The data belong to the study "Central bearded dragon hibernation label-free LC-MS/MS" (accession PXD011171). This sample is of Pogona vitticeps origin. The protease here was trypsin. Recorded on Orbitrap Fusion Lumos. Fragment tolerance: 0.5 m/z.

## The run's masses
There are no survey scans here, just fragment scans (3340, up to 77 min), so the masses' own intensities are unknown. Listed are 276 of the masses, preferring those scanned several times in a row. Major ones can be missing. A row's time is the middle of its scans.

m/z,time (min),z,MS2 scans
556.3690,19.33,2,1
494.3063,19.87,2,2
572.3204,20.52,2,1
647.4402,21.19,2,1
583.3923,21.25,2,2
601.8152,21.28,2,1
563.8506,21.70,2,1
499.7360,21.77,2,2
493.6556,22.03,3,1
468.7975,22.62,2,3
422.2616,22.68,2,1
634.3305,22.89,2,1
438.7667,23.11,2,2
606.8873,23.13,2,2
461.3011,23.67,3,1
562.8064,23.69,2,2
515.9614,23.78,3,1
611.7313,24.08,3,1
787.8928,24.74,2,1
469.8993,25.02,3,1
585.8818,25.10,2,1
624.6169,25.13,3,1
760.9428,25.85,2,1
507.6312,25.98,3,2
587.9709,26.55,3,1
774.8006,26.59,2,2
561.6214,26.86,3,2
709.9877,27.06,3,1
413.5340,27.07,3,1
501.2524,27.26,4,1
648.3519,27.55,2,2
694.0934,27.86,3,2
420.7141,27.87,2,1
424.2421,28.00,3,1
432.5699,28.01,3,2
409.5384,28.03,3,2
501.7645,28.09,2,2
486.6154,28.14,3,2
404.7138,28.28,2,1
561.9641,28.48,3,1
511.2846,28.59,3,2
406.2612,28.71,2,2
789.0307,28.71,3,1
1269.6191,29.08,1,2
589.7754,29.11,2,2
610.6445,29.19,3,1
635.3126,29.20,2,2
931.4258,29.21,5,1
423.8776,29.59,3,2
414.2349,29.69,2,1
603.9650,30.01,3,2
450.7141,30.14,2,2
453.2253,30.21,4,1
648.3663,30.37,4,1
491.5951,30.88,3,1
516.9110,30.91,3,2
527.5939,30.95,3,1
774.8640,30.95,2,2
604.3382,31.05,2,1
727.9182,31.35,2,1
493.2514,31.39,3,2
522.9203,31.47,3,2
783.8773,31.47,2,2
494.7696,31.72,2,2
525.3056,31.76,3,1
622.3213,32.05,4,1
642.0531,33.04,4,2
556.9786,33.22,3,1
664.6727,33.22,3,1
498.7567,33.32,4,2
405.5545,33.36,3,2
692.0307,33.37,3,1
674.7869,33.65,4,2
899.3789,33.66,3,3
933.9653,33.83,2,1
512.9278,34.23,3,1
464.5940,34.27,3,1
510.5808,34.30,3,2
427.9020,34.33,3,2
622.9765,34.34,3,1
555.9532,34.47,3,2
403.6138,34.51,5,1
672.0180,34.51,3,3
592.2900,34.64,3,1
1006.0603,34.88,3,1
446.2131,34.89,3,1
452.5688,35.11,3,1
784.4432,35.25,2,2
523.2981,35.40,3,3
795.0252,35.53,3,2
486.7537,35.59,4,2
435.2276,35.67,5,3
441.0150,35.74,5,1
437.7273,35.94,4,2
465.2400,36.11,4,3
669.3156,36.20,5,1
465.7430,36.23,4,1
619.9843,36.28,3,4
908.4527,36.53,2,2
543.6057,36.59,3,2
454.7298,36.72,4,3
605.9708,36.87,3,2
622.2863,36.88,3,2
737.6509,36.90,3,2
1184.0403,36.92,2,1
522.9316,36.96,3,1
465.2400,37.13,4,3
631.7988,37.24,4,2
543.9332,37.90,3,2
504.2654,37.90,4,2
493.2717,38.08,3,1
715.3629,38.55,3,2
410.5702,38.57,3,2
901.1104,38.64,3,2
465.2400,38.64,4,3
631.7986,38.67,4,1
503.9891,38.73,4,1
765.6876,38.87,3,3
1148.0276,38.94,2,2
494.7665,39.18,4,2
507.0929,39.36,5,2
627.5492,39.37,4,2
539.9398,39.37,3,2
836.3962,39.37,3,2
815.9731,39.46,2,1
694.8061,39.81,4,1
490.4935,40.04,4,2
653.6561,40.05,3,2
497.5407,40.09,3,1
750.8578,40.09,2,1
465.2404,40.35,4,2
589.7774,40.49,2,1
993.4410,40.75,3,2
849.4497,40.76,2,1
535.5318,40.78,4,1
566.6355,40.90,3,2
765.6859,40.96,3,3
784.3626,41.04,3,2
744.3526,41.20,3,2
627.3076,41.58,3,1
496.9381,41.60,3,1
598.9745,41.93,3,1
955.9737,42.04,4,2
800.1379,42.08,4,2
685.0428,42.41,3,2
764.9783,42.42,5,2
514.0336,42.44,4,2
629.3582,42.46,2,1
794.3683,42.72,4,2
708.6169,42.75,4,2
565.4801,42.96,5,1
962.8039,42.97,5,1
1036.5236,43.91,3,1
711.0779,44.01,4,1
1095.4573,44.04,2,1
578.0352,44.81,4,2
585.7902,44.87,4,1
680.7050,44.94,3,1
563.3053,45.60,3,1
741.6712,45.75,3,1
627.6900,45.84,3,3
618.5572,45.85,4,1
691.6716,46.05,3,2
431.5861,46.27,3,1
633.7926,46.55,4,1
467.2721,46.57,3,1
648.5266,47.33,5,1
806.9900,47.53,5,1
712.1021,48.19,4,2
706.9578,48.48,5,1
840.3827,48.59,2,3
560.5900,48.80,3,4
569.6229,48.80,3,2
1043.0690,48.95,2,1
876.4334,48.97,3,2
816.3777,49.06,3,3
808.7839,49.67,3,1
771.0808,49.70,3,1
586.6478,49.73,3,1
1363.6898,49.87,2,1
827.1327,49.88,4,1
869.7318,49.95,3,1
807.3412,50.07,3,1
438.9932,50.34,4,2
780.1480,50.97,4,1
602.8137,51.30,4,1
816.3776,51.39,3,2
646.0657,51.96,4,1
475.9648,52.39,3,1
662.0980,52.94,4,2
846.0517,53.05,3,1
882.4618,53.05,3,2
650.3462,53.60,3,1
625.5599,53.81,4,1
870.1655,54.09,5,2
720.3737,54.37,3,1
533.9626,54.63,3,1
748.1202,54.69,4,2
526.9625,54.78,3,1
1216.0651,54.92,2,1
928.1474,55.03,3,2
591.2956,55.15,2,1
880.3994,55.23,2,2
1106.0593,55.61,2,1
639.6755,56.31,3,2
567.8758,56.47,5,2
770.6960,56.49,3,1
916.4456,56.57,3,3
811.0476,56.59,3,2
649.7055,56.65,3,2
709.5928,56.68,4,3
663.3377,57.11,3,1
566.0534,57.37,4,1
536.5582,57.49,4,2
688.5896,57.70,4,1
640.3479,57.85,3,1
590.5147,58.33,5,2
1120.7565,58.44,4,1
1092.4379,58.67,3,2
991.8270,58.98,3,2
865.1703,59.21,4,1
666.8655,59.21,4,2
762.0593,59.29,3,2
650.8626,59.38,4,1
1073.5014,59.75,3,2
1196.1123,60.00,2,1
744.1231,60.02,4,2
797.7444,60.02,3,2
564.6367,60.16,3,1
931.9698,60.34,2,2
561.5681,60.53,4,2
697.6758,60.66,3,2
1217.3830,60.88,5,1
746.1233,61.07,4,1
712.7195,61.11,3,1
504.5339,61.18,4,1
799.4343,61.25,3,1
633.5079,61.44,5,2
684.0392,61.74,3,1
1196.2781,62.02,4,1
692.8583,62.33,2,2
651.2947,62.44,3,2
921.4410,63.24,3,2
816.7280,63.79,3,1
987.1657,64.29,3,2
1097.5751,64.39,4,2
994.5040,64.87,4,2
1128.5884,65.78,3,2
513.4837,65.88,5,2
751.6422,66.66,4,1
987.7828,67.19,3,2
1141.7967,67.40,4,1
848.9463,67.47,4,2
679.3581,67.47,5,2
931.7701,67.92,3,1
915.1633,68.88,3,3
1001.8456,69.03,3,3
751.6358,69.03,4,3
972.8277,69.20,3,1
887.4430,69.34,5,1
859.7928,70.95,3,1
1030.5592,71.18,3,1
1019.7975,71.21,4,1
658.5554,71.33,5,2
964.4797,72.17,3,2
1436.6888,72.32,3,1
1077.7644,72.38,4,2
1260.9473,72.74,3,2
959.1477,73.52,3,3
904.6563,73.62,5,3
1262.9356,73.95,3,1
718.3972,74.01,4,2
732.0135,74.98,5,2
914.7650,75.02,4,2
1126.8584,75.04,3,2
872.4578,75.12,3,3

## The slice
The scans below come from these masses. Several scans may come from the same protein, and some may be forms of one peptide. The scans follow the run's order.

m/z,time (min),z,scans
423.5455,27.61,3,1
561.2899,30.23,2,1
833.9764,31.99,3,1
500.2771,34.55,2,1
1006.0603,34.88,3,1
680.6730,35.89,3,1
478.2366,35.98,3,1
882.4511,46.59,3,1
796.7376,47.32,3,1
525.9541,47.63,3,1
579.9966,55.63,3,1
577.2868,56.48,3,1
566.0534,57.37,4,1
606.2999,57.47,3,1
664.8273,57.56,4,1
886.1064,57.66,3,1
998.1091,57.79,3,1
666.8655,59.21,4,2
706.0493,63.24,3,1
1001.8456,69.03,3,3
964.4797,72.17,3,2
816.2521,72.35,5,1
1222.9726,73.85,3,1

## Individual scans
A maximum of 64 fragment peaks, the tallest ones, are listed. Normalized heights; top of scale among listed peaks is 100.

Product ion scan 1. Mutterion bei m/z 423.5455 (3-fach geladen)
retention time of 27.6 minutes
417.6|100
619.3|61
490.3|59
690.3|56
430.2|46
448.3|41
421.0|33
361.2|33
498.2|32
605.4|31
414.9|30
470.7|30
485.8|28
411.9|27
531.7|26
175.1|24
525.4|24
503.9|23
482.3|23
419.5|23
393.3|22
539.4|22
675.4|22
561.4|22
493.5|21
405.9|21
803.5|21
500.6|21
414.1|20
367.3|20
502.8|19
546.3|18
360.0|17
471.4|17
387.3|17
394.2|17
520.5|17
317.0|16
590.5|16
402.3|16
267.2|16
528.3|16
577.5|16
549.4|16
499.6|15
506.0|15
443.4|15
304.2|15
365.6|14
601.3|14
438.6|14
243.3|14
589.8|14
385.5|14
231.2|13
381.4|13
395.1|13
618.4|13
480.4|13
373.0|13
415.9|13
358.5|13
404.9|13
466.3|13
Rank 1: EAKHIAEEADR [very likely]
Protein: Tropomyosin beta chain isoform X4 (TPM2, A0ABM5FUX8)
Peaks accounted for: 175.1 y_1, 361.2 y_3, 490.3 y_4, 619.3 y_5, 690.3 y_6, 803.5 y_7, 402.3 y_7²⁺, 470.7 y_8²⁺, 466.3 b_4, 448.3 b_4-H2O, 561.4 b_5-H2O or y_10-H2O²⁺, 417.6 p-H2O³⁺

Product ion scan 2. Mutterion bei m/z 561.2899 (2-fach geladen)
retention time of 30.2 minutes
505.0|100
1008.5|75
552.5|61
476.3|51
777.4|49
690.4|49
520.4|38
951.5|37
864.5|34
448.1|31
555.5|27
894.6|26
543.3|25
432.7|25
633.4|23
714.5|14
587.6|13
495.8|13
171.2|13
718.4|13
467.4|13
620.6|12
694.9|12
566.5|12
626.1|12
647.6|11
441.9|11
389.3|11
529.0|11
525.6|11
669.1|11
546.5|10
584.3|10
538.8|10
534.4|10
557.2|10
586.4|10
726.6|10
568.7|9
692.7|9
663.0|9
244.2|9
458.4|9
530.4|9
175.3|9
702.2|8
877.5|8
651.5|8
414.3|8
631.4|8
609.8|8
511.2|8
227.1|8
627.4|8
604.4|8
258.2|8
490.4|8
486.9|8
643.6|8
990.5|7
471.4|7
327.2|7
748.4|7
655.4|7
Rank 1: IGSSSGLGC(+57.02)KR [near certain]
Protein: Natriuretic peptides A (NPPA, A0A6J0SMU4)
Peaks accounted for: 175.3 y_1, 520.4 y_4, 633.4 y_5, 690.4 y_6, 777.4 y_7, 389.3 y_7²⁺, 864.5 y_8, 432.7 y_8²⁺, 951.5 y_9, 476.3 y_9²⁺, 1008.5 y_10, 505.0 y_10²⁺, 171.2 b_2, 258.2 b_3, 990.5 y_10-H2O, 327.2 b_4-H2O, 471.4 b_6-H2O, 584.3 b_7-H2O, 552.5 p-H2O²⁺

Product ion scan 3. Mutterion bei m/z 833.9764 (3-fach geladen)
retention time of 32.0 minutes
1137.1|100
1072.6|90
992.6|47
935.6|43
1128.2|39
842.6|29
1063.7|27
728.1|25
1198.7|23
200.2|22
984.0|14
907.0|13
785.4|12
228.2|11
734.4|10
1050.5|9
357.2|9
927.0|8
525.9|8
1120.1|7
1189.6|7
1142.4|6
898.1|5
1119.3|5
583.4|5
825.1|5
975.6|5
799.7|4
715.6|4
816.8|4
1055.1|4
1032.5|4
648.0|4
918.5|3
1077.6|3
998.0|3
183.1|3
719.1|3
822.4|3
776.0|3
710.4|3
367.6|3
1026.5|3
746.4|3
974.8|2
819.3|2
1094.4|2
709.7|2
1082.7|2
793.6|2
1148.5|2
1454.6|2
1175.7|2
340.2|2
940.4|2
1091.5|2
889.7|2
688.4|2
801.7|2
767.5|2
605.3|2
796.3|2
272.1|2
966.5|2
Rank 1: NLEC(+57.02)NGENDC(+57.02)EDNSDERNC(+57.02)R [near certain]
Protein: Complement component C6 (C6, A0ABM5FU14)
Peaks accounted for: 605.3 y_4, 734.4 y_5, 1050.5 y_8, 525.9 y_8²⁺, 583.4 y_9²⁺, 648.0 y_10²⁺, 1454.6 y_11, 728.1 y_11²⁺, 785.4 y_12²⁺, 842.6 y_13²⁺, 907.0 y_14²⁺, 935.6 y_15²⁺, 992.6 y_16²⁺, 1072.6 y_17²⁺, 1137.1 y_18²⁺, 228.2 b_2, 357.2 b_3, 688.4 b_6, 1026.5 b_17²⁺, 918.5 y_7-H2O, 1032.5 y_8-H2O, 1148.5 y_9-NH3, 1128.2 y_18-H2O²⁺, 340.2 b_3-NH3, 200.2 a_2, 1063.7 y_17-H2O²⁺ or y_17-NH3²⁺

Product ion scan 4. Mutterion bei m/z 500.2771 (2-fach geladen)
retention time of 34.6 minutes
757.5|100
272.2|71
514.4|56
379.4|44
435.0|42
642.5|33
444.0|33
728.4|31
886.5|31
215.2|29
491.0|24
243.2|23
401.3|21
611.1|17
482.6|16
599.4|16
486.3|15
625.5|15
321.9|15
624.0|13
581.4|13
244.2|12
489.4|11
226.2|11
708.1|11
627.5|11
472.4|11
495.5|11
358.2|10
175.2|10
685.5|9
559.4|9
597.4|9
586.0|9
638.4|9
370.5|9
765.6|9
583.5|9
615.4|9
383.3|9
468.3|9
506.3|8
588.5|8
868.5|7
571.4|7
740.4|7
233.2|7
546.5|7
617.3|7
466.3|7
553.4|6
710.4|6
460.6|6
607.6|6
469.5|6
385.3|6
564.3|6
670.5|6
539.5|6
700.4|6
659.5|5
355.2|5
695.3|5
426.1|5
Rank 1: LEDKLEPR [near certain]
Protein: Natriuretic peptides A (NPPA, A0A6J0SMU4)
Peaks accounted for: 175.2 y_1, 272.2 y_2, 401.3 y_3, 514.4 y_4, 642.5 y_5, 321.9 y_5²⁺, 757.5 y_6, 379.4 y_6²⁺, 886.5 y_7, 444.0 y_7²⁺, 243.2 b_2, 358.2 b_3, 486.3 b_4, 599.4 b_5, 728.4 b_6, 625.5 y_5-NH3, 740.4 y_6-NH3, 868.5 y_7-H2O, 435.0 y_7-H2O²⁺, 468.3 b_4-H2O, 581.4 b_5-H2O, 710.4 b_6-H2O, 215.2 a_2, 571.4 a_5

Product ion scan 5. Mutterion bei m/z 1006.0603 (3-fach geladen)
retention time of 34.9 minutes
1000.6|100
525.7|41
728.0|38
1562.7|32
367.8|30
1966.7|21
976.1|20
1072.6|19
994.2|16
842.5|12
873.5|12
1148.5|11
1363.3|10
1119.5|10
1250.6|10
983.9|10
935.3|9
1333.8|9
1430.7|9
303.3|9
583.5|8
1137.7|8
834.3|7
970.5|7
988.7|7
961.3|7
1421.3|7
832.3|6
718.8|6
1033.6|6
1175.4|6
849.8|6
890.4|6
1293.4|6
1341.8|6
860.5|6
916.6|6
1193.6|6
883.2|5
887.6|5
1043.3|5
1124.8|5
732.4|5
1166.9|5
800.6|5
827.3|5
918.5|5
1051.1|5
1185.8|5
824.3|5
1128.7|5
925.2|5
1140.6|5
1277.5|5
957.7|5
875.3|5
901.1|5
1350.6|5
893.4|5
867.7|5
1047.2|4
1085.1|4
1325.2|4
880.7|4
Against scan 3, the neutral mass is about 516.25 Da heavier. The peaks in common include that scan's y_8²⁺, y_9²⁺, y_11²⁺, y_13²⁺, y_15²⁺ and y_17²⁺. Moved by the same mass, divided by the ion's charge: scan 3's b_3 to 873.5 (b_7 here), y_16²⁺ to 1250.6 (y_20²⁺ here).
Rank 1: C(+57.02)ISRNLEC(+57.02)NGENDC(+57.02)EDNSDERNC(+57.02)R [near certain]
Protein: Complement component C6 (C6, A0ABM5FU14)
Peaks accounted for: 303.3 y_4²⁺, 367.8 y_5²⁺, 525.7 y_8²⁺, 583.5 y_9²⁺, 728.0 y_11²⁺, 842.5 y_13²⁺, 935.3 y_15²⁺, 1072.6 y_17²⁺, 1193.6 y_19²⁺, 1250.6 y_20²⁺, 873.5 b_7, 1033.6 b_8, 1333.8 b_11, 1562.7 b_13, 1966.7 b_16, 1341.8 b_22²⁺, 832.3 y_6-NH3, 918.5 y_7-H2O, 1148.5 y_9-NH3, 1277.5 y_10-NH3, 1363.3 y_22-H2O²⁺, 1430.7 b_12-NH3, 1119.5 a_9

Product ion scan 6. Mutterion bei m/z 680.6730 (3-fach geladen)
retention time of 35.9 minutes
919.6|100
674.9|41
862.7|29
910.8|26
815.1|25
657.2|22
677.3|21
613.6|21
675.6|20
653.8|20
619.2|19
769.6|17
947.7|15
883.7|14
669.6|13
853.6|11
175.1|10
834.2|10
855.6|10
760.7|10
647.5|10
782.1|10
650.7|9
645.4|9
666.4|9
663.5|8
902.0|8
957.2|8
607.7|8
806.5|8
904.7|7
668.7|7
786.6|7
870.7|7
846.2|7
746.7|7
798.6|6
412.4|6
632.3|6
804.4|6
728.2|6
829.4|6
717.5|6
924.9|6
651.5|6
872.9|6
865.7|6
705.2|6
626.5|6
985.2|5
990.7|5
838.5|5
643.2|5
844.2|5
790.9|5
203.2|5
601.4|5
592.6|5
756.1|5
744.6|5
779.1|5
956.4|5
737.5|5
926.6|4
Rank 1: AMNGESVDGRQIRVDHAGK [near certain]
Protein: RNA-binding protein 3 (LOC110081131, A0A6J0TXJ0)
Peaks accounted for: 412.4 y_4, 619.2 y_11²⁺, 769.6 y_14²⁺, 834.2 y_15²⁺, 862.7 y_16²⁺, 919.6 y_17²⁺, 613.6 y_17³⁺, 985.2 y_18²⁺, 657.2 y_18³⁺, 203.2 b_2, 804.4 b_8, 815.1 b_15²⁺, 883.7 b_16²⁺, 947.7 b_18²⁺, 853.6 y_16-H2O²⁺, 175.1 a_2, 674.9 p-H2O³⁺

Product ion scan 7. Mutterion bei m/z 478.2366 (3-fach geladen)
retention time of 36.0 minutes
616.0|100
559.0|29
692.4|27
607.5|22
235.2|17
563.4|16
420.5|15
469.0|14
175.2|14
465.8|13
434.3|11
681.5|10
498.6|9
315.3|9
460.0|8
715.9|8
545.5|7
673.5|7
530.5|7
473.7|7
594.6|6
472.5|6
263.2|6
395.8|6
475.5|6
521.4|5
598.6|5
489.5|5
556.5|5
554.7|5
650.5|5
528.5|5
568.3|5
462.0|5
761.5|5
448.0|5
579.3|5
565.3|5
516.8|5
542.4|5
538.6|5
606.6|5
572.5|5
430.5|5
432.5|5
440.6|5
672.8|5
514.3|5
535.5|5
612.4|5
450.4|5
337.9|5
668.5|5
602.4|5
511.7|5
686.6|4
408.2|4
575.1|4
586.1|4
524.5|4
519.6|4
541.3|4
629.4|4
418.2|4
Relative to scan 6, the neutral mass is about 607.31 Da lighter. Moved by the same mass, divided by the ion's charge: that scan's y_11²⁺ to 315.3 (y_5²⁺ here), y_14²⁺ to 465.8 (y_8²⁺ here), y_16²⁺ to 559.0 (y_10²⁺ here), y_17²⁺ to 616.0 (y_11²⁺ here), y_18²⁺ to 681.5 (y_12²⁺ here).
Rank 1: AMNGESVDGRQIR [near certain]
Protein: RNA-binding protein 3 (LOC110081131, A0A6J0TXJ0)
Peaks accounted for: 175.2 y_1, 572.5 y_4, 629.4 y_5, 315.3 y_5²⁺, 465.8 y_8²⁺, 559.0 y_10²⁺, 616.0 y_11²⁺, 681.5 y_12²⁺

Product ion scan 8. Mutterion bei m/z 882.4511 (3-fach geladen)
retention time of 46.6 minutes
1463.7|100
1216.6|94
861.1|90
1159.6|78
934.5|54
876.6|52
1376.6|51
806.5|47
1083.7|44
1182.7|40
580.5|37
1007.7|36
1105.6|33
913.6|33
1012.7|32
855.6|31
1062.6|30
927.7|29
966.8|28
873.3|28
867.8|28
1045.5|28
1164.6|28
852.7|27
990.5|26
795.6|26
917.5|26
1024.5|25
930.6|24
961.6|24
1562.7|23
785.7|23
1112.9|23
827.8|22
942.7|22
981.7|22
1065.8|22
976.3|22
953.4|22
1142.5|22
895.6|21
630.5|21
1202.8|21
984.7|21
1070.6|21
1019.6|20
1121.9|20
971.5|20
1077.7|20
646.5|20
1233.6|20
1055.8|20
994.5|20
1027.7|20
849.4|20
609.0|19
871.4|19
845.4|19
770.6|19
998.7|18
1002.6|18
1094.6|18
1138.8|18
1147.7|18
Rank 1: EKKLVSEVVAVSC(+57.02)GPQQC(+57.02)QETIR [near certain]
Protein: Electron transfer flavoprotein subunit beta (ETFB, A0ABM5ET46)
Peaks accounted for: 646.5 y_5, 806.5 y_6, 934.5 y_7, 1062.6 y_8, 1159.6 y_9, 1216.6 y_10, 609.0 y_10²⁺, 1376.6 y_11, 1463.7 y_12, 1562.7 y_13, 1024.5 y_18²⁺, 913.6 b_8, 1012.7 b_9, 1083.7 b_10, 1182.7 b_11, 1045.5 y_8-NH3, 1142.5 y_9-NH3, 895.6 b_8-H2O, 580.5 b_5-H2O or y_9²⁺, 1055.8 b_19-H2O²⁺ or a_10, 876.6 p-H2O³⁺

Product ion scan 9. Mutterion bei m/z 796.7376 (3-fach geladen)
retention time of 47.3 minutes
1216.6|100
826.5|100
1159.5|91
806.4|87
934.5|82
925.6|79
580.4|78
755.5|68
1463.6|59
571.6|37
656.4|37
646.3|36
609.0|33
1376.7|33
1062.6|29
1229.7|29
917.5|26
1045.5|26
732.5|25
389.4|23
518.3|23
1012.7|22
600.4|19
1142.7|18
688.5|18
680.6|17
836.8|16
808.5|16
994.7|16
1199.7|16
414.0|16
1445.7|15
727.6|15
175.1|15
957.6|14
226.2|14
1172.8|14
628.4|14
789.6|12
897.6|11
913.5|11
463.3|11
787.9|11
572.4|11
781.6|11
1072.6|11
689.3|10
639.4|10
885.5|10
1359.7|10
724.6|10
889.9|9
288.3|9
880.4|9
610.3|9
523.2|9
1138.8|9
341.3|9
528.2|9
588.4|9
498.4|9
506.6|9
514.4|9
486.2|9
Against scan 8, this peptide measures about 257.14 Da lighter. Shared peaks include scan 8's y_6, y_7, y_8, y_9, y_10, y_10²⁺, y_11 and y_12. Moved by the same mass: that scan's b_8 to 656.4 (b_6 here), b_9 to 755.5 (b_7 here), b_10 to 826.5 (b_8 here), b_11 to 925.6 (b_9 here).
Rank 1: KLVSEVVAVSC(+57.02)GPQQC(+57.02)QETIR [near certain]
Protein: Electron transfer flavoprotein subunit beta (ETFB, A0ABM5ET46)
Peaks accounted for: 175.1 y_1, 288.3 y_2, 389.4 y_3, 518.3 y_4, 646.3 y_5, 806.4 y_6, 934.5 y_7, 1062.6 y_8, 1159.5 y_9, 580.4 y_9²⁺, 1216.6 y_10, 609.0 y_10²⁺, 1376.7 y_11, 1463.6 y_12, 732.5 y_12²⁺, 341.3 b_3, 656.4 b_6, 755.5 b_7, 826.5 b_8, 414.0 b_8²⁺, 925.6 b_9, 463.3 b_9²⁺, 1012.7 b_10, 1172.8 b_11, 1229.7 b_12, 917.5 y_7-NH3, 1045.5 y_8-NH3, 1359.7 y_11-NH3, 1445.7 y_12-H2O, 639.4 b_6-NH3, 994.7 b_10-H2O, 897.6 a_9, 628.4 y_5-H2O or a_6, 808.5 b_8-H2O or y_14-H2O²⁺

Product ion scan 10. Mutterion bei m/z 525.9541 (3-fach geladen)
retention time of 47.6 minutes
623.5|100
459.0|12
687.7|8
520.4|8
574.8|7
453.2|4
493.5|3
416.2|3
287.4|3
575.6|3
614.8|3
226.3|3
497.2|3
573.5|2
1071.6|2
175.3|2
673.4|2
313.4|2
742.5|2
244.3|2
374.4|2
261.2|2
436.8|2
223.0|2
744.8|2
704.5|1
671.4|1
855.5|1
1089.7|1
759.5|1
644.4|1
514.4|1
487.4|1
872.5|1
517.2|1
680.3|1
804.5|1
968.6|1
Rank 1: SDKPYILADELRR [near certain]
Protein: a variant or close relative of Alpha-actinin-3 (ACTN3, A0A6J0V847)
Peaks accounted for: 573.5 y_4, 759.5 y_6, 872.5 y_7, 574.8 y_9²⁺, 416.2 y_10³⁺, 687.7 y_11²⁺, 459.0 y_11³⁺, 497.2 y_12³⁺, 623.5 y_10²⁺ or b_11²⁺

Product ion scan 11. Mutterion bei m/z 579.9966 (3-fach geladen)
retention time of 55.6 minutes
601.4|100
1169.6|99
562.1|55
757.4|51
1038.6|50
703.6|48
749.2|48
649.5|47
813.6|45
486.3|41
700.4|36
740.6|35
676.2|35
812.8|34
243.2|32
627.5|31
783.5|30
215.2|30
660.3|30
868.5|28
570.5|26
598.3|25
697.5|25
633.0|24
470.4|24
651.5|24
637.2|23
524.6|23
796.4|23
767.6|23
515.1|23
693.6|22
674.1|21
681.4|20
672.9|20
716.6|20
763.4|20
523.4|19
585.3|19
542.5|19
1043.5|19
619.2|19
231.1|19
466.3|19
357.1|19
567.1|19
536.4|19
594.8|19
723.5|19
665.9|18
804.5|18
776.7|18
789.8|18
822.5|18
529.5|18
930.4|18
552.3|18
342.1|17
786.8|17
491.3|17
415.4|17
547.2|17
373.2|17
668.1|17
Rank 1: IEVVKPSDLGVDLTPR [near certain]
Protein: Electron transfer flavoprotein subunit beta (ETFB, A0ABM5ET46)
Peaks accounted for: 373.2 y_3, 486.3 y_4, 601.4 y_5, 700.4 y_6, 757.4 y_7, 1169.6 y_11, 585.3 y_11²⁺, 649.5 y_12²⁺, 812.8 y_15²⁺, 542.5 y_15³⁺, 243.2 b_2, 868.5 b_8, 491.3 b_9²⁺, 1038.6 b_10, 552.3 b_5-NH3, 215.2 a_2

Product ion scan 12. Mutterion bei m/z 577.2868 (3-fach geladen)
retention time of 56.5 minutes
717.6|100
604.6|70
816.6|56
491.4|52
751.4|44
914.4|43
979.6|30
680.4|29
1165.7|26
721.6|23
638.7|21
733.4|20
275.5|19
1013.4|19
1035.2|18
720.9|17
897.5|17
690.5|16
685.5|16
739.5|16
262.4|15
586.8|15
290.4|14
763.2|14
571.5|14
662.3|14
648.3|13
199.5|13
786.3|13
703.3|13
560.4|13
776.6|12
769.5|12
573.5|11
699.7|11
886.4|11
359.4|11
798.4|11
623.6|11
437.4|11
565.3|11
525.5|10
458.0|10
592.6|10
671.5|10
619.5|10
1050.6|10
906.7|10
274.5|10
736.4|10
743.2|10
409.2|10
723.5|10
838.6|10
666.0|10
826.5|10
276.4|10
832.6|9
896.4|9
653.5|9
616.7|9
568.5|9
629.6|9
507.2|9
Rank 1: C(+57.02)EFQDAYVLISEKK [near certain]
Protein: 60 kDa heat shock protein, mitochondrial (HSPD1, A0ABM5EQQ7)
Peaks accounted for: 275.5 y_2, 491.4 y_4, 604.6 y_5, 717.6 y_6, 359.4 y_6²⁺, 816.6 y_7, 979.6 y_8, 1050.6 y_9, 1165.7 y_10, 720.9 y_12²⁺, 290.4 b_2, 437.4 b_3, 565.3 b_4, 680.4 b_5, 751.4 b_6, 914.4 b_7, 458.0 b_7²⁺, 1013.4 b_8, 507.2 b_8²⁺, 662.3 b_5-H2O, 733.4 b_6-H2O, 409.2 a_3 or y_7²⁺, 571.5 p-H2O³⁺

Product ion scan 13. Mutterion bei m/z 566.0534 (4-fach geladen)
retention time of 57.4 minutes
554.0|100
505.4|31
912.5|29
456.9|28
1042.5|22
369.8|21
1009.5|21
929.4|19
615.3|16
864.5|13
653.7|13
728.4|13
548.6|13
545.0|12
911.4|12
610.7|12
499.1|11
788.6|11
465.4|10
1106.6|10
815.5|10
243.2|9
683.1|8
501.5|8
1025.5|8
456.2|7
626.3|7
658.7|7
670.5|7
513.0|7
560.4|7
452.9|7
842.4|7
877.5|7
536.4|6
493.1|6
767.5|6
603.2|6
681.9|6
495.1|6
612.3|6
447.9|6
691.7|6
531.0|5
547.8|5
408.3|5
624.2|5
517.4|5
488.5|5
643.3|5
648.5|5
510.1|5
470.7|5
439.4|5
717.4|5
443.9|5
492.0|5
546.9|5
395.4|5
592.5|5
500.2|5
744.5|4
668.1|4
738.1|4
Rank 1: NKGAEDINSLLPPPPLSFKHS [near certain]
Protein: Leucine-rich repeat-containing protein 10 (LRRC10, A0ABM5GFT8)
Peaks accounted for: 815.5 y_7, 408.3 y_7²⁺, 912.5 y_8, 456.9 y_8²⁺, 1009.5 y_9, 505.4 y_9²⁺, 1106.6 y_10, 554.0 y_10²⁺, 369.8 y_10³⁺, 610.7 y_11²⁺, 767.5 y_14²⁺, 615.3 b_6, 728.4 b_7, 842.4 b_8, 929.4 b_9, 465.4 b_9²⁺, 1042.5 b_10, 545.0 y_10-H2O²⁺, 911.4 b_9-H2O, 1025.5 b_10-NH3, 243.2 b_2 or y_2

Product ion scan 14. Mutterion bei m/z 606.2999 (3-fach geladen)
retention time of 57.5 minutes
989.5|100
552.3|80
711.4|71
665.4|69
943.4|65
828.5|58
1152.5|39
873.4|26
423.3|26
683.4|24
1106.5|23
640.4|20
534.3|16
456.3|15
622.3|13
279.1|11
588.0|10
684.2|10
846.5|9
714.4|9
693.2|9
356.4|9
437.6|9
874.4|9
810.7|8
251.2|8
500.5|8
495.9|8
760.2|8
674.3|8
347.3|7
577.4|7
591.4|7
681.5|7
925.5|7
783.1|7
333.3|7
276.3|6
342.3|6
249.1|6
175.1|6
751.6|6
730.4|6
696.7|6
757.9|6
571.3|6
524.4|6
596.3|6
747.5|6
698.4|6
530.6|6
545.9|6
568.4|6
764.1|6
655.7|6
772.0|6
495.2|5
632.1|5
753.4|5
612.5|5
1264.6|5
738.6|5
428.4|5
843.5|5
Rank 1: GRELPSAYDYIEFTR [near certain]
Protein: Spectrin alpha chain, non-erythrocytic 1 isoform X1 (SPTAN1, A0ABM5F608)
Peaks accounted for: 175.1 y_1, 276.3 y_2, 423.3 y_3, 552.3 y_4, 665.4 y_5, 333.3 y_5²⁺, 828.5 y_6, 943.4 y_7, 1106.5 y_8, 1264.6 y_10, 681.5 y_11²⁺, 456.3 b_4, 640.4 b_6, 711.4 b_7, 356.4 b_7²⁺, 437.6 b_8²⁺, 989.5 b_9, 495.2 b_9²⁺, 1152.5 b_10, 534.3 y_4-H2O, 925.5 y_7-H2O, 622.3 b_6-H2O, 347.3 b_7-H2O²⁺, 683.4 a_7, 846.5 a_8

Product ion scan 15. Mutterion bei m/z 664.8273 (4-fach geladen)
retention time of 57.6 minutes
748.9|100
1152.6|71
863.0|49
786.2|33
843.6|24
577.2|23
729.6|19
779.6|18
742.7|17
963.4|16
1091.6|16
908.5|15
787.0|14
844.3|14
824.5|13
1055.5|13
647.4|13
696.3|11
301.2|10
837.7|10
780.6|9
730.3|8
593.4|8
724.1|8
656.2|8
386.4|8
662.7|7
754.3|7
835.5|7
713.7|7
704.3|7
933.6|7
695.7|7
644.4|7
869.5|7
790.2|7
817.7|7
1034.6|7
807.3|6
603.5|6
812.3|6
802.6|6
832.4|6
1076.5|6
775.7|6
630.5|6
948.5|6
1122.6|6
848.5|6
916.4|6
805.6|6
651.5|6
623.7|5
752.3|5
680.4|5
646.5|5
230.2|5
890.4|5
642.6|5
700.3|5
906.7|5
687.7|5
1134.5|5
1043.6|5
Rank 1: AGGDLGTFGRGQMQKPFEDASFALR [near certain]
Protein: Peptidyl-prolyl cis-trans isomerase (PIN1, A0A6J0SEX4)
Peaks accounted for: 593.4 y_5, 779.6 y_7, 908.5 y_8, 1055.5 y_9, 1152.6 y_10, 863.0 y_15²⁺, 729.6 y_19³⁺, 786.2 y_21³⁺, 824.5 y_22³⁺, 843.6 y_23³⁺, 301.2 b_4, 646.5 y_6-H2O, 647.4 y_6-NH3, 780.6 y_7 M+1

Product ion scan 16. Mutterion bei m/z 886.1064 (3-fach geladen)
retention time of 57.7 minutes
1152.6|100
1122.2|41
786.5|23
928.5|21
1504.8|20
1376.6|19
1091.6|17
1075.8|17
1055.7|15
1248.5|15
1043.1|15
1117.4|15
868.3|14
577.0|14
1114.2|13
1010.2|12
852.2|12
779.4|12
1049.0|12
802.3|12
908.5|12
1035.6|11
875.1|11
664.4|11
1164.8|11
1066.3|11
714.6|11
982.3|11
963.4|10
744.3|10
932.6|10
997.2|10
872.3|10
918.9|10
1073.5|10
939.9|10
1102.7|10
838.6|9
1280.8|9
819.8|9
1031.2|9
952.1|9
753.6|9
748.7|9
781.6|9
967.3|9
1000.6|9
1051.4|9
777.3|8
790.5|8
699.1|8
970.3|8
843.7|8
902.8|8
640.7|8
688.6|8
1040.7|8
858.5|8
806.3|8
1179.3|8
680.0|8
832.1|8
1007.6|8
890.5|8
The same neutral mass as scan 15, at another charge and at about the same time. Recurring here: that scan's y_7, y_8, y_9, y_10 and y_23³⁺.
Rank 1: AGGDLGTFGRGQMQKPFEDASFALR [near certain]
Protein: Peptidyl-prolyl cis-trans isomerase (PIN1, A0A6J0SEX4)
Peaks accounted for: 664.4 y_6, 779.4 y_7, 908.5 y_8, 1055.7 y_9, 1152.6 y_10, 577.0 y_10²⁺, 1280.8 y_11, 1043.1 y_18²⁺, 1122.2 y_20²⁺, 748.7 y_20³⁺, 843.7 y_23³⁺, 1248.5 b_13, 1376.6 b_14, 1504.8 b_15, 875.1 b_17²⁺, 939.9 b_18²⁺, 997.2 b_19²⁺, 890.5 y_8-H2O, 680.0 b_14-H2O²⁺

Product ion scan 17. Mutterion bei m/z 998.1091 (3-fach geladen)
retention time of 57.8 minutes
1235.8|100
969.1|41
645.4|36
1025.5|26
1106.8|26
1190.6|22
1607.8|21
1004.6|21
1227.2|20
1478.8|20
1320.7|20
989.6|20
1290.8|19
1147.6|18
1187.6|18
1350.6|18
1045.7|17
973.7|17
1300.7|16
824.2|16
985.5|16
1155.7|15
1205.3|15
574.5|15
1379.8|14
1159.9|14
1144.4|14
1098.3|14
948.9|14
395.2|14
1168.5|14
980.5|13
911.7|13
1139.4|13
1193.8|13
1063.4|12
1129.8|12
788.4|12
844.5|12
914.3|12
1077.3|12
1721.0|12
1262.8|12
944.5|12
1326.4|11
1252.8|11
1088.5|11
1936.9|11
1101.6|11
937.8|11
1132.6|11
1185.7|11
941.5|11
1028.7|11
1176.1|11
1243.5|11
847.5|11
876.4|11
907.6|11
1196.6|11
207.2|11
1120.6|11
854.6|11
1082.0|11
Rank 1: AYC(+57.02)EPC(+57.02)YINTLEQC(+57.02)SVC(+57.02)AKPIMER [near certain]
Protein: Lipoma-preferred partner isoform X1 (LPP, A0ABM5G4A4)
Peaks accounted for: 645.4 y_5, 844.5 y_7, 1004.6 y_8, 1190.6 y_10, 1350.6 y_11, 1478.8 y_12, 1607.8 y_13, 1721.0 y_14, 574.5 y_14³⁺, 911.7 y_15²⁺, 1106.8 y_18²⁺, 1379.8 y_22²⁺, 395.2 b_3, 944.5 b_7, 1290.8 y_21-H2O²⁺, 1101.6 b_18-H2O²⁺, 207.2 a_2

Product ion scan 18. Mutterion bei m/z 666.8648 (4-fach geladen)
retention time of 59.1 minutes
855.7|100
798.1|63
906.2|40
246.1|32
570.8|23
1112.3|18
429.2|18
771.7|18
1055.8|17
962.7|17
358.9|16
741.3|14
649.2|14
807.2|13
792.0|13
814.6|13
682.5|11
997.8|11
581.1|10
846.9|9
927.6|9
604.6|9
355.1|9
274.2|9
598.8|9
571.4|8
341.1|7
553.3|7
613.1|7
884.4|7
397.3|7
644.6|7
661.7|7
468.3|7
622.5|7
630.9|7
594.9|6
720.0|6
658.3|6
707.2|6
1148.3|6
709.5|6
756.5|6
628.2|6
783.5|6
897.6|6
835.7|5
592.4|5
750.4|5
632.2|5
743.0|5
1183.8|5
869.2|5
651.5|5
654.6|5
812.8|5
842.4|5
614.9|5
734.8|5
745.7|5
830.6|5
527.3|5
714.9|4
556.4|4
Rank 1: C(+57.02)IPALDALTPANEDQKIGIEIVKR [near certain]
Protein: 60 kDa heat shock protein, mitochondrial (HSPD1, A0ABM5EQQ7)
Peaks accounted for: 814.6 y_7, 927.6 y_8, 1183.8 y_10, 771.7 y_13²⁺, 807.2 y_14²⁺, 855.7 y_15²⁺, 570.8 y_15³⁺, 906.2 y_16²⁺, 604.6 y_16³⁺, 962.7 y_17²⁺, 1112.3 y_20²⁺, 274.2 b_2, 246.1 a_2, 741.3 b_14²⁺ or b_7, 798.1 y_22³⁺ or y_14-H2O²⁺, 1055.8 y_9 or y_19²⁺

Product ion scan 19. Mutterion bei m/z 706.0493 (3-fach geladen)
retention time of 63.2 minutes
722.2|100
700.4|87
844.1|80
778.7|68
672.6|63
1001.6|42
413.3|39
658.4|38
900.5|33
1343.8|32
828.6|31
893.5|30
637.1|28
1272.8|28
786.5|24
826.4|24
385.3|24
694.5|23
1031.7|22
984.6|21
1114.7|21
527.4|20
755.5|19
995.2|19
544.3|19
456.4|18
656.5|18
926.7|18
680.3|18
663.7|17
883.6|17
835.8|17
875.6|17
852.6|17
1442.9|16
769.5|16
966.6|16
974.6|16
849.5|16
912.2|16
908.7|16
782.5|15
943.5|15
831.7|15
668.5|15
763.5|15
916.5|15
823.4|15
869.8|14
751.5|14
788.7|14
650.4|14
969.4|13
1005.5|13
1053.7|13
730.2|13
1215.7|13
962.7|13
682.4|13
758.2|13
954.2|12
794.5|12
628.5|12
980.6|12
Rank 1: QSDVMIVAGTLTNKMAPALR [near certain]
Protein: NADH dehydrogenase [ubiquinone] iron-sulfur protein 7, mitochondrial (NDUFS7, A0ABM5ELP4)
Peaks accounted for: 456.4 y_4, 527.4 y_5, 658.4 y_6, 786.5 y_7, 900.5 y_8, 1001.6 y_9, 1114.7 y_10, 1215.7 y_11, 1272.8 y_12, 637.1 y_12²⁺, 1343.8 y_13, 672.6 y_13²⁺, 1442.9 y_14, 722.2 y_14²⁺, 778.7 y_15²⁺, 844.1 y_16²⁺, 893.5 y_17²⁺, 730.2 b_14²⁺, 413.3 b_4-NH3, 544.3 b_5-NH3, 962.7 b_19-H2O²⁺, 769.5 y_7-NH3 or y_15-H2O²⁺, 984.6 y_9-NH3 or b_10-H2O, 700.4 p-H2O³⁺

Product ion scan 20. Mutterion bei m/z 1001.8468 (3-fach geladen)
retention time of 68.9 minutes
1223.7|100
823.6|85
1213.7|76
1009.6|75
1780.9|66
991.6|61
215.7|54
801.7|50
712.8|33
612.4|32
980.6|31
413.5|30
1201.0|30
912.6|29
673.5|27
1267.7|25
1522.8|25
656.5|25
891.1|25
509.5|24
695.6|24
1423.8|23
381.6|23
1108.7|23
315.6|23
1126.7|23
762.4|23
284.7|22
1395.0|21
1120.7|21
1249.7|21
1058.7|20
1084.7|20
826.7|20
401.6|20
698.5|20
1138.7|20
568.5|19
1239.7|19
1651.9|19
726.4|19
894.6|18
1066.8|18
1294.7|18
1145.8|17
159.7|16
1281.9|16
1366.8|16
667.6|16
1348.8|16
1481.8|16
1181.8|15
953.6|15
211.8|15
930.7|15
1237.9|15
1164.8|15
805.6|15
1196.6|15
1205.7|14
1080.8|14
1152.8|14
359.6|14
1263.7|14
Rank 1: KMVQWKPWEPLVEEPPADQWKWPV [near certain]
Protein: NADH dehydrogenase [ubiquinone] 1 alpha subcomplex subunit 5 (NDUFA5, A0A6J0UHS9)
Peaks accounted for: 1126.7 y_9, 1223.7 y_10, 612.4 y_10²⁺, 1481.8 y_12, 673.5 b_5, 801.7 b_6, 401.6 b_6²⁺, 1084.7 b_8, 1213.7 b_9, 1423.8 b_11, 712.8 b_11²⁺, 1522.8 b_12, 762.4 b_12²⁺, 1651.9 b_13, 826.7 b_13²⁺, 1780.9 b_14, 891.1 b_14²⁺, 698.5 y_5-NH3, 1108.7 y_9-H2O, 1205.7 y_10-H2O, 1196.6 b_9-NH3, 930.7 b_15-H2O²⁺ or b_22³⁺

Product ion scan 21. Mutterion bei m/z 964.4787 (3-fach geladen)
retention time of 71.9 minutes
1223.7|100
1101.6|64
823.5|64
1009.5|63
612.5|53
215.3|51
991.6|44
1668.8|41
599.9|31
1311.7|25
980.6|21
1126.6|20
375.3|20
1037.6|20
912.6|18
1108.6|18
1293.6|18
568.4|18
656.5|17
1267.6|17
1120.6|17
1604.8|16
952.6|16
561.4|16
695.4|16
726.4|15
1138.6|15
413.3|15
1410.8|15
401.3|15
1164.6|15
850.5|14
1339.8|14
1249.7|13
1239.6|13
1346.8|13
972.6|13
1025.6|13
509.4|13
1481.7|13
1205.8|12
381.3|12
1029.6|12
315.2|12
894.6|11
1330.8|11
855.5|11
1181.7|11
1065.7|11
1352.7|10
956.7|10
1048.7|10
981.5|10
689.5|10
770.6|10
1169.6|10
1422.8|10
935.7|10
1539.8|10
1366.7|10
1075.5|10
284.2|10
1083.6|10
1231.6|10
Against scan 20, this peptide measures about 112.10 Da lighter. Shared peaks include scan 20's y_9, y_10, y_10²⁺ and y_12. Moved by the same mass: that scan's b_5 to 561.4 (b_4 here), b_6 to 689.5 (b_5 here), b_8 to 972.6 (b_7 here), b_9 to 1101.6 (b_8 here), b_11 to 1311.7 (b_10 here).
Rank 1: M(+15.99)VQWKPWEPLVEEPPADQWKWPV [near certain]
Protein: NADH dehydrogenase [ubiquinone] 1 alpha subcomplex subunit 5 (NDUFA5, A0A6J0UHS9)
Peaks accounted for: 215.3 y_2, 401.3 y_3, 1029.6 y_8, 1126.6 y_9, 1223.7 y_10, 612.5 y_10²⁺, 1352.7 y_11, 1481.7 y_12, 375.3 b_3, 561.4 b_4, 689.5 b_5, 972.6 b_7, 1101.6 b_8, 599.9 b_9²⁺, 1311.7 b_10, 656.5 b_10²⁺, 1410.8 b_11, 1539.8 b_12, 770.6 b_12²⁺, 1668.8 b_13, 1108.6 y_9-H2O, 1205.8 y_10-H2O, 1083.6 b_8-H2O, 1293.6 b_10-H2O

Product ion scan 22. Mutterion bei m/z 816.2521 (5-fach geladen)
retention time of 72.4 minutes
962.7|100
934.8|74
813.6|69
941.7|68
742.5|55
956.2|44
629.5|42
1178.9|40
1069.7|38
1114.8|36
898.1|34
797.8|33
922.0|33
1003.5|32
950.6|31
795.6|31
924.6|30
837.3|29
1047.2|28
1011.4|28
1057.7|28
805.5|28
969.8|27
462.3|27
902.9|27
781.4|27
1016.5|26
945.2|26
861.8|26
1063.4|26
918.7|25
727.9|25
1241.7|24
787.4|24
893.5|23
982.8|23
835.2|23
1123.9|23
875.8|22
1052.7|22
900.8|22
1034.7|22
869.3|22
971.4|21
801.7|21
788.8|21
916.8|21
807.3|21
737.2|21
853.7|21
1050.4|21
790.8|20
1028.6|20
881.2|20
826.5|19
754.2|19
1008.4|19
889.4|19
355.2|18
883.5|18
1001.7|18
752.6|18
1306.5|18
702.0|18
Rank 1: AC(+57.02)GVSRPIVAC(+57.02)SITIKEGSQLKPQIQSVQQAIERLLV [very likely]
Protein: NHP2-like protein 1 isoform X1 (SNU13, A0A6J0T4N0)
Peaks accounted for: 629.5 y_5, 742.5 y_6, 813.6 y_7, 941.7 y_8, 1069.7 y_9, 922.0 b_17²⁺, 950.6 b_18²⁺, 1114.8 b_21²⁺, 1178.9 b_22²⁺, 924.6 y_8-NH3, 1052.7 y_9-NH3, 1241.7 b_12-NH3

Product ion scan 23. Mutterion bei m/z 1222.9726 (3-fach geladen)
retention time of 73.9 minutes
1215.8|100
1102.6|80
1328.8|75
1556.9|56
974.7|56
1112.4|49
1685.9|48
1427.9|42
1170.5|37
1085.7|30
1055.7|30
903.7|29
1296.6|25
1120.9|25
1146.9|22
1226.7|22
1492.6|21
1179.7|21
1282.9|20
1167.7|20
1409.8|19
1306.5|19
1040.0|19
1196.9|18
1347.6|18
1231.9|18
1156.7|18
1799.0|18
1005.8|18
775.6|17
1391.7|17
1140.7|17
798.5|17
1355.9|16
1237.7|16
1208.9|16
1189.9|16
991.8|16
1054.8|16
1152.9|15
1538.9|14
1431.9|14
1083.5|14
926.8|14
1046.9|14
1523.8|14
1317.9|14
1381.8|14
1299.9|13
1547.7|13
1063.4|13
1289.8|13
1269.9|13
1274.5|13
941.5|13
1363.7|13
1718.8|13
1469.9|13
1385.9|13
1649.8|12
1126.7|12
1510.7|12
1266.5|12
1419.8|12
Rank 1: TEPNIEKLENKINC(+57.02)GQIEEVILQAQSELSLAR [near certain]
Protein: NADH dehydrogenase [ubiquinone] 1 alpha subcomplex subunit 5 (NDUFA5, A0A6J0UHS9)
Peaks accounted for: 775.6 y_7, 903.7 y_8, 974.7 y_9, 1102.6 y_10, 1215.8 y_11, 1328.8 y_12, 1427.9 y_13, 1556.9 y_14, 1685.9 y_15, 1799.0 y_16, 1492.6 y_26²⁺, 1409.8 b_12, 1523.8 b_13, 991.8 b_17²⁺, 1170.5 b_20²⁺, 1226.7 b_21²⁺, 1347.6 b_23²⁺, 1538.9 y_14-H2O

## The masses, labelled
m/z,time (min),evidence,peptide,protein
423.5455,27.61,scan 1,EAKHIAEEADR,TPM2
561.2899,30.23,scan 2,IGSSSGLGC(+57.02)KR,NPPA
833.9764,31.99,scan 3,NLEC(+57.02)NGENDC(+57.02)EDNSDERNC(+57.02)R,Complement component C6 (A0ABM5FU14)
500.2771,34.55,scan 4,LEDKLEPR,NPPA
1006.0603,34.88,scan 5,C(+57.02)ISRNLEC(+57.02)NGENDC(+57.02)EDNSDERNC(+57.02)R,Complement component C6 (A0ABM5FU14)
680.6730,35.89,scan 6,AMNGESVDGRQIRVDHAGK,RNA-binding protein 3 (A0A6J0TXJ0)
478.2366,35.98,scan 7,AMNGESVDGRQIR,RNA-binding protein 3 (A0A6J0TXJ0)
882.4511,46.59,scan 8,EKKLVSEVVAVSC(+57.02)GPQQC(+57.02)QETIR,ETFB
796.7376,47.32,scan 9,KLVSEVVAVSC(+57.02)GPQQC(+57.02)QETIR,ETFB
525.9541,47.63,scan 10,SDKPYILADELRR,a variant or close relative of ACTN3
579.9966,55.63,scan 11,IEVVKPSDLGVDLTPR,ETFB
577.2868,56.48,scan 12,C(+57.02)EFQDAYVLISEKK,HSPD1
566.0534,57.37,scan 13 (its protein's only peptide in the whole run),NKGAEDINSLLPPPPLSFKHS,LRRC10 (rests on one peptide)
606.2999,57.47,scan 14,GRELPSAYDYIEFTR,SPTAN1
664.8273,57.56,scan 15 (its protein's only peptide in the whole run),AGGDLGTFGRGQMQKPFEDASFALR,PIN1 (rests on one peptide)
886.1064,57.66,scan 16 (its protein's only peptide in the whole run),AGGDLGTFGRGQMQKPFEDASFALR,PIN1 (rests on one peptide)
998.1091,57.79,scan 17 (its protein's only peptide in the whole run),AYC(+57.02)EPC(+57.02)YINTLEQC(+57.02)SVC(+57.02)AKPIMER,LPP (rests on one peptide)
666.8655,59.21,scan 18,C(+57.02)IPALDALTPANEDQKIGIEIVKR,HSPD1
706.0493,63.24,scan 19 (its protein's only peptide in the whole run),QSDVMIVAGTLTNKMAPALR,NDUFS7 (rests on one peptide)
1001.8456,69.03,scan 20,KMVQWKPWEPLVEEPPADQWKWPV,NDUFA5
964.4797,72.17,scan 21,M(+15.99)VQWKPWEPLVEEPPADQWKWPV,NDUFA5
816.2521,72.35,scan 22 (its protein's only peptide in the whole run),AC(+57.02)GVSRPIVAC(+57.02)SITIKEGSQLKPQIQSVQQAIERLLV,SNU13 (rests on one peptide)
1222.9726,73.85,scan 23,TEPNIEKLENKINC(+57.02)GQIEEVILQAQSELSLAR,NDUFA5

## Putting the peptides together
- Scans 2 and 4: 2 peptides of Natriuretic peptides A (NPPA, A0A6J0SMU4). These scans cover residues 72-79 and 160-170 of its 173 residues.
- Scans 3 and 5: 2 peptides of Complement component C6 (C6, A0ABM5FU14). These scans cover residues 152-175 of its 934 residues.
- Scans 6 and 7: 2 peptides of RNA-binding protein 3 (LOC110081131, A0A6J0TXJ0). These scans cover residues 66-84 of its 152 residues.
- Scans 8, 9 and 11: 3 peptides of Electron transfer flavoprotein subunit beta (ETFB, A0ABM5ET46). These scans cover residues 56-78 and 208-223 of its 257 residues.
- Scans 12 and 18: 2 peptides of 60 kDa heat shock protein, mitochondrial (HSPD1, A0ABM5EQQ7). These scans cover residues 237-250 and 447-470 of its 570 residues.
- Scans 20, 21 and 23: 3 peptides of NADH dehydrogenase [ubiquinone] 1 alpha subcomplex subunit 5 (NDUFA5, A0A6J0UHS9). These scans cover residues 61-116 of its 116 residues.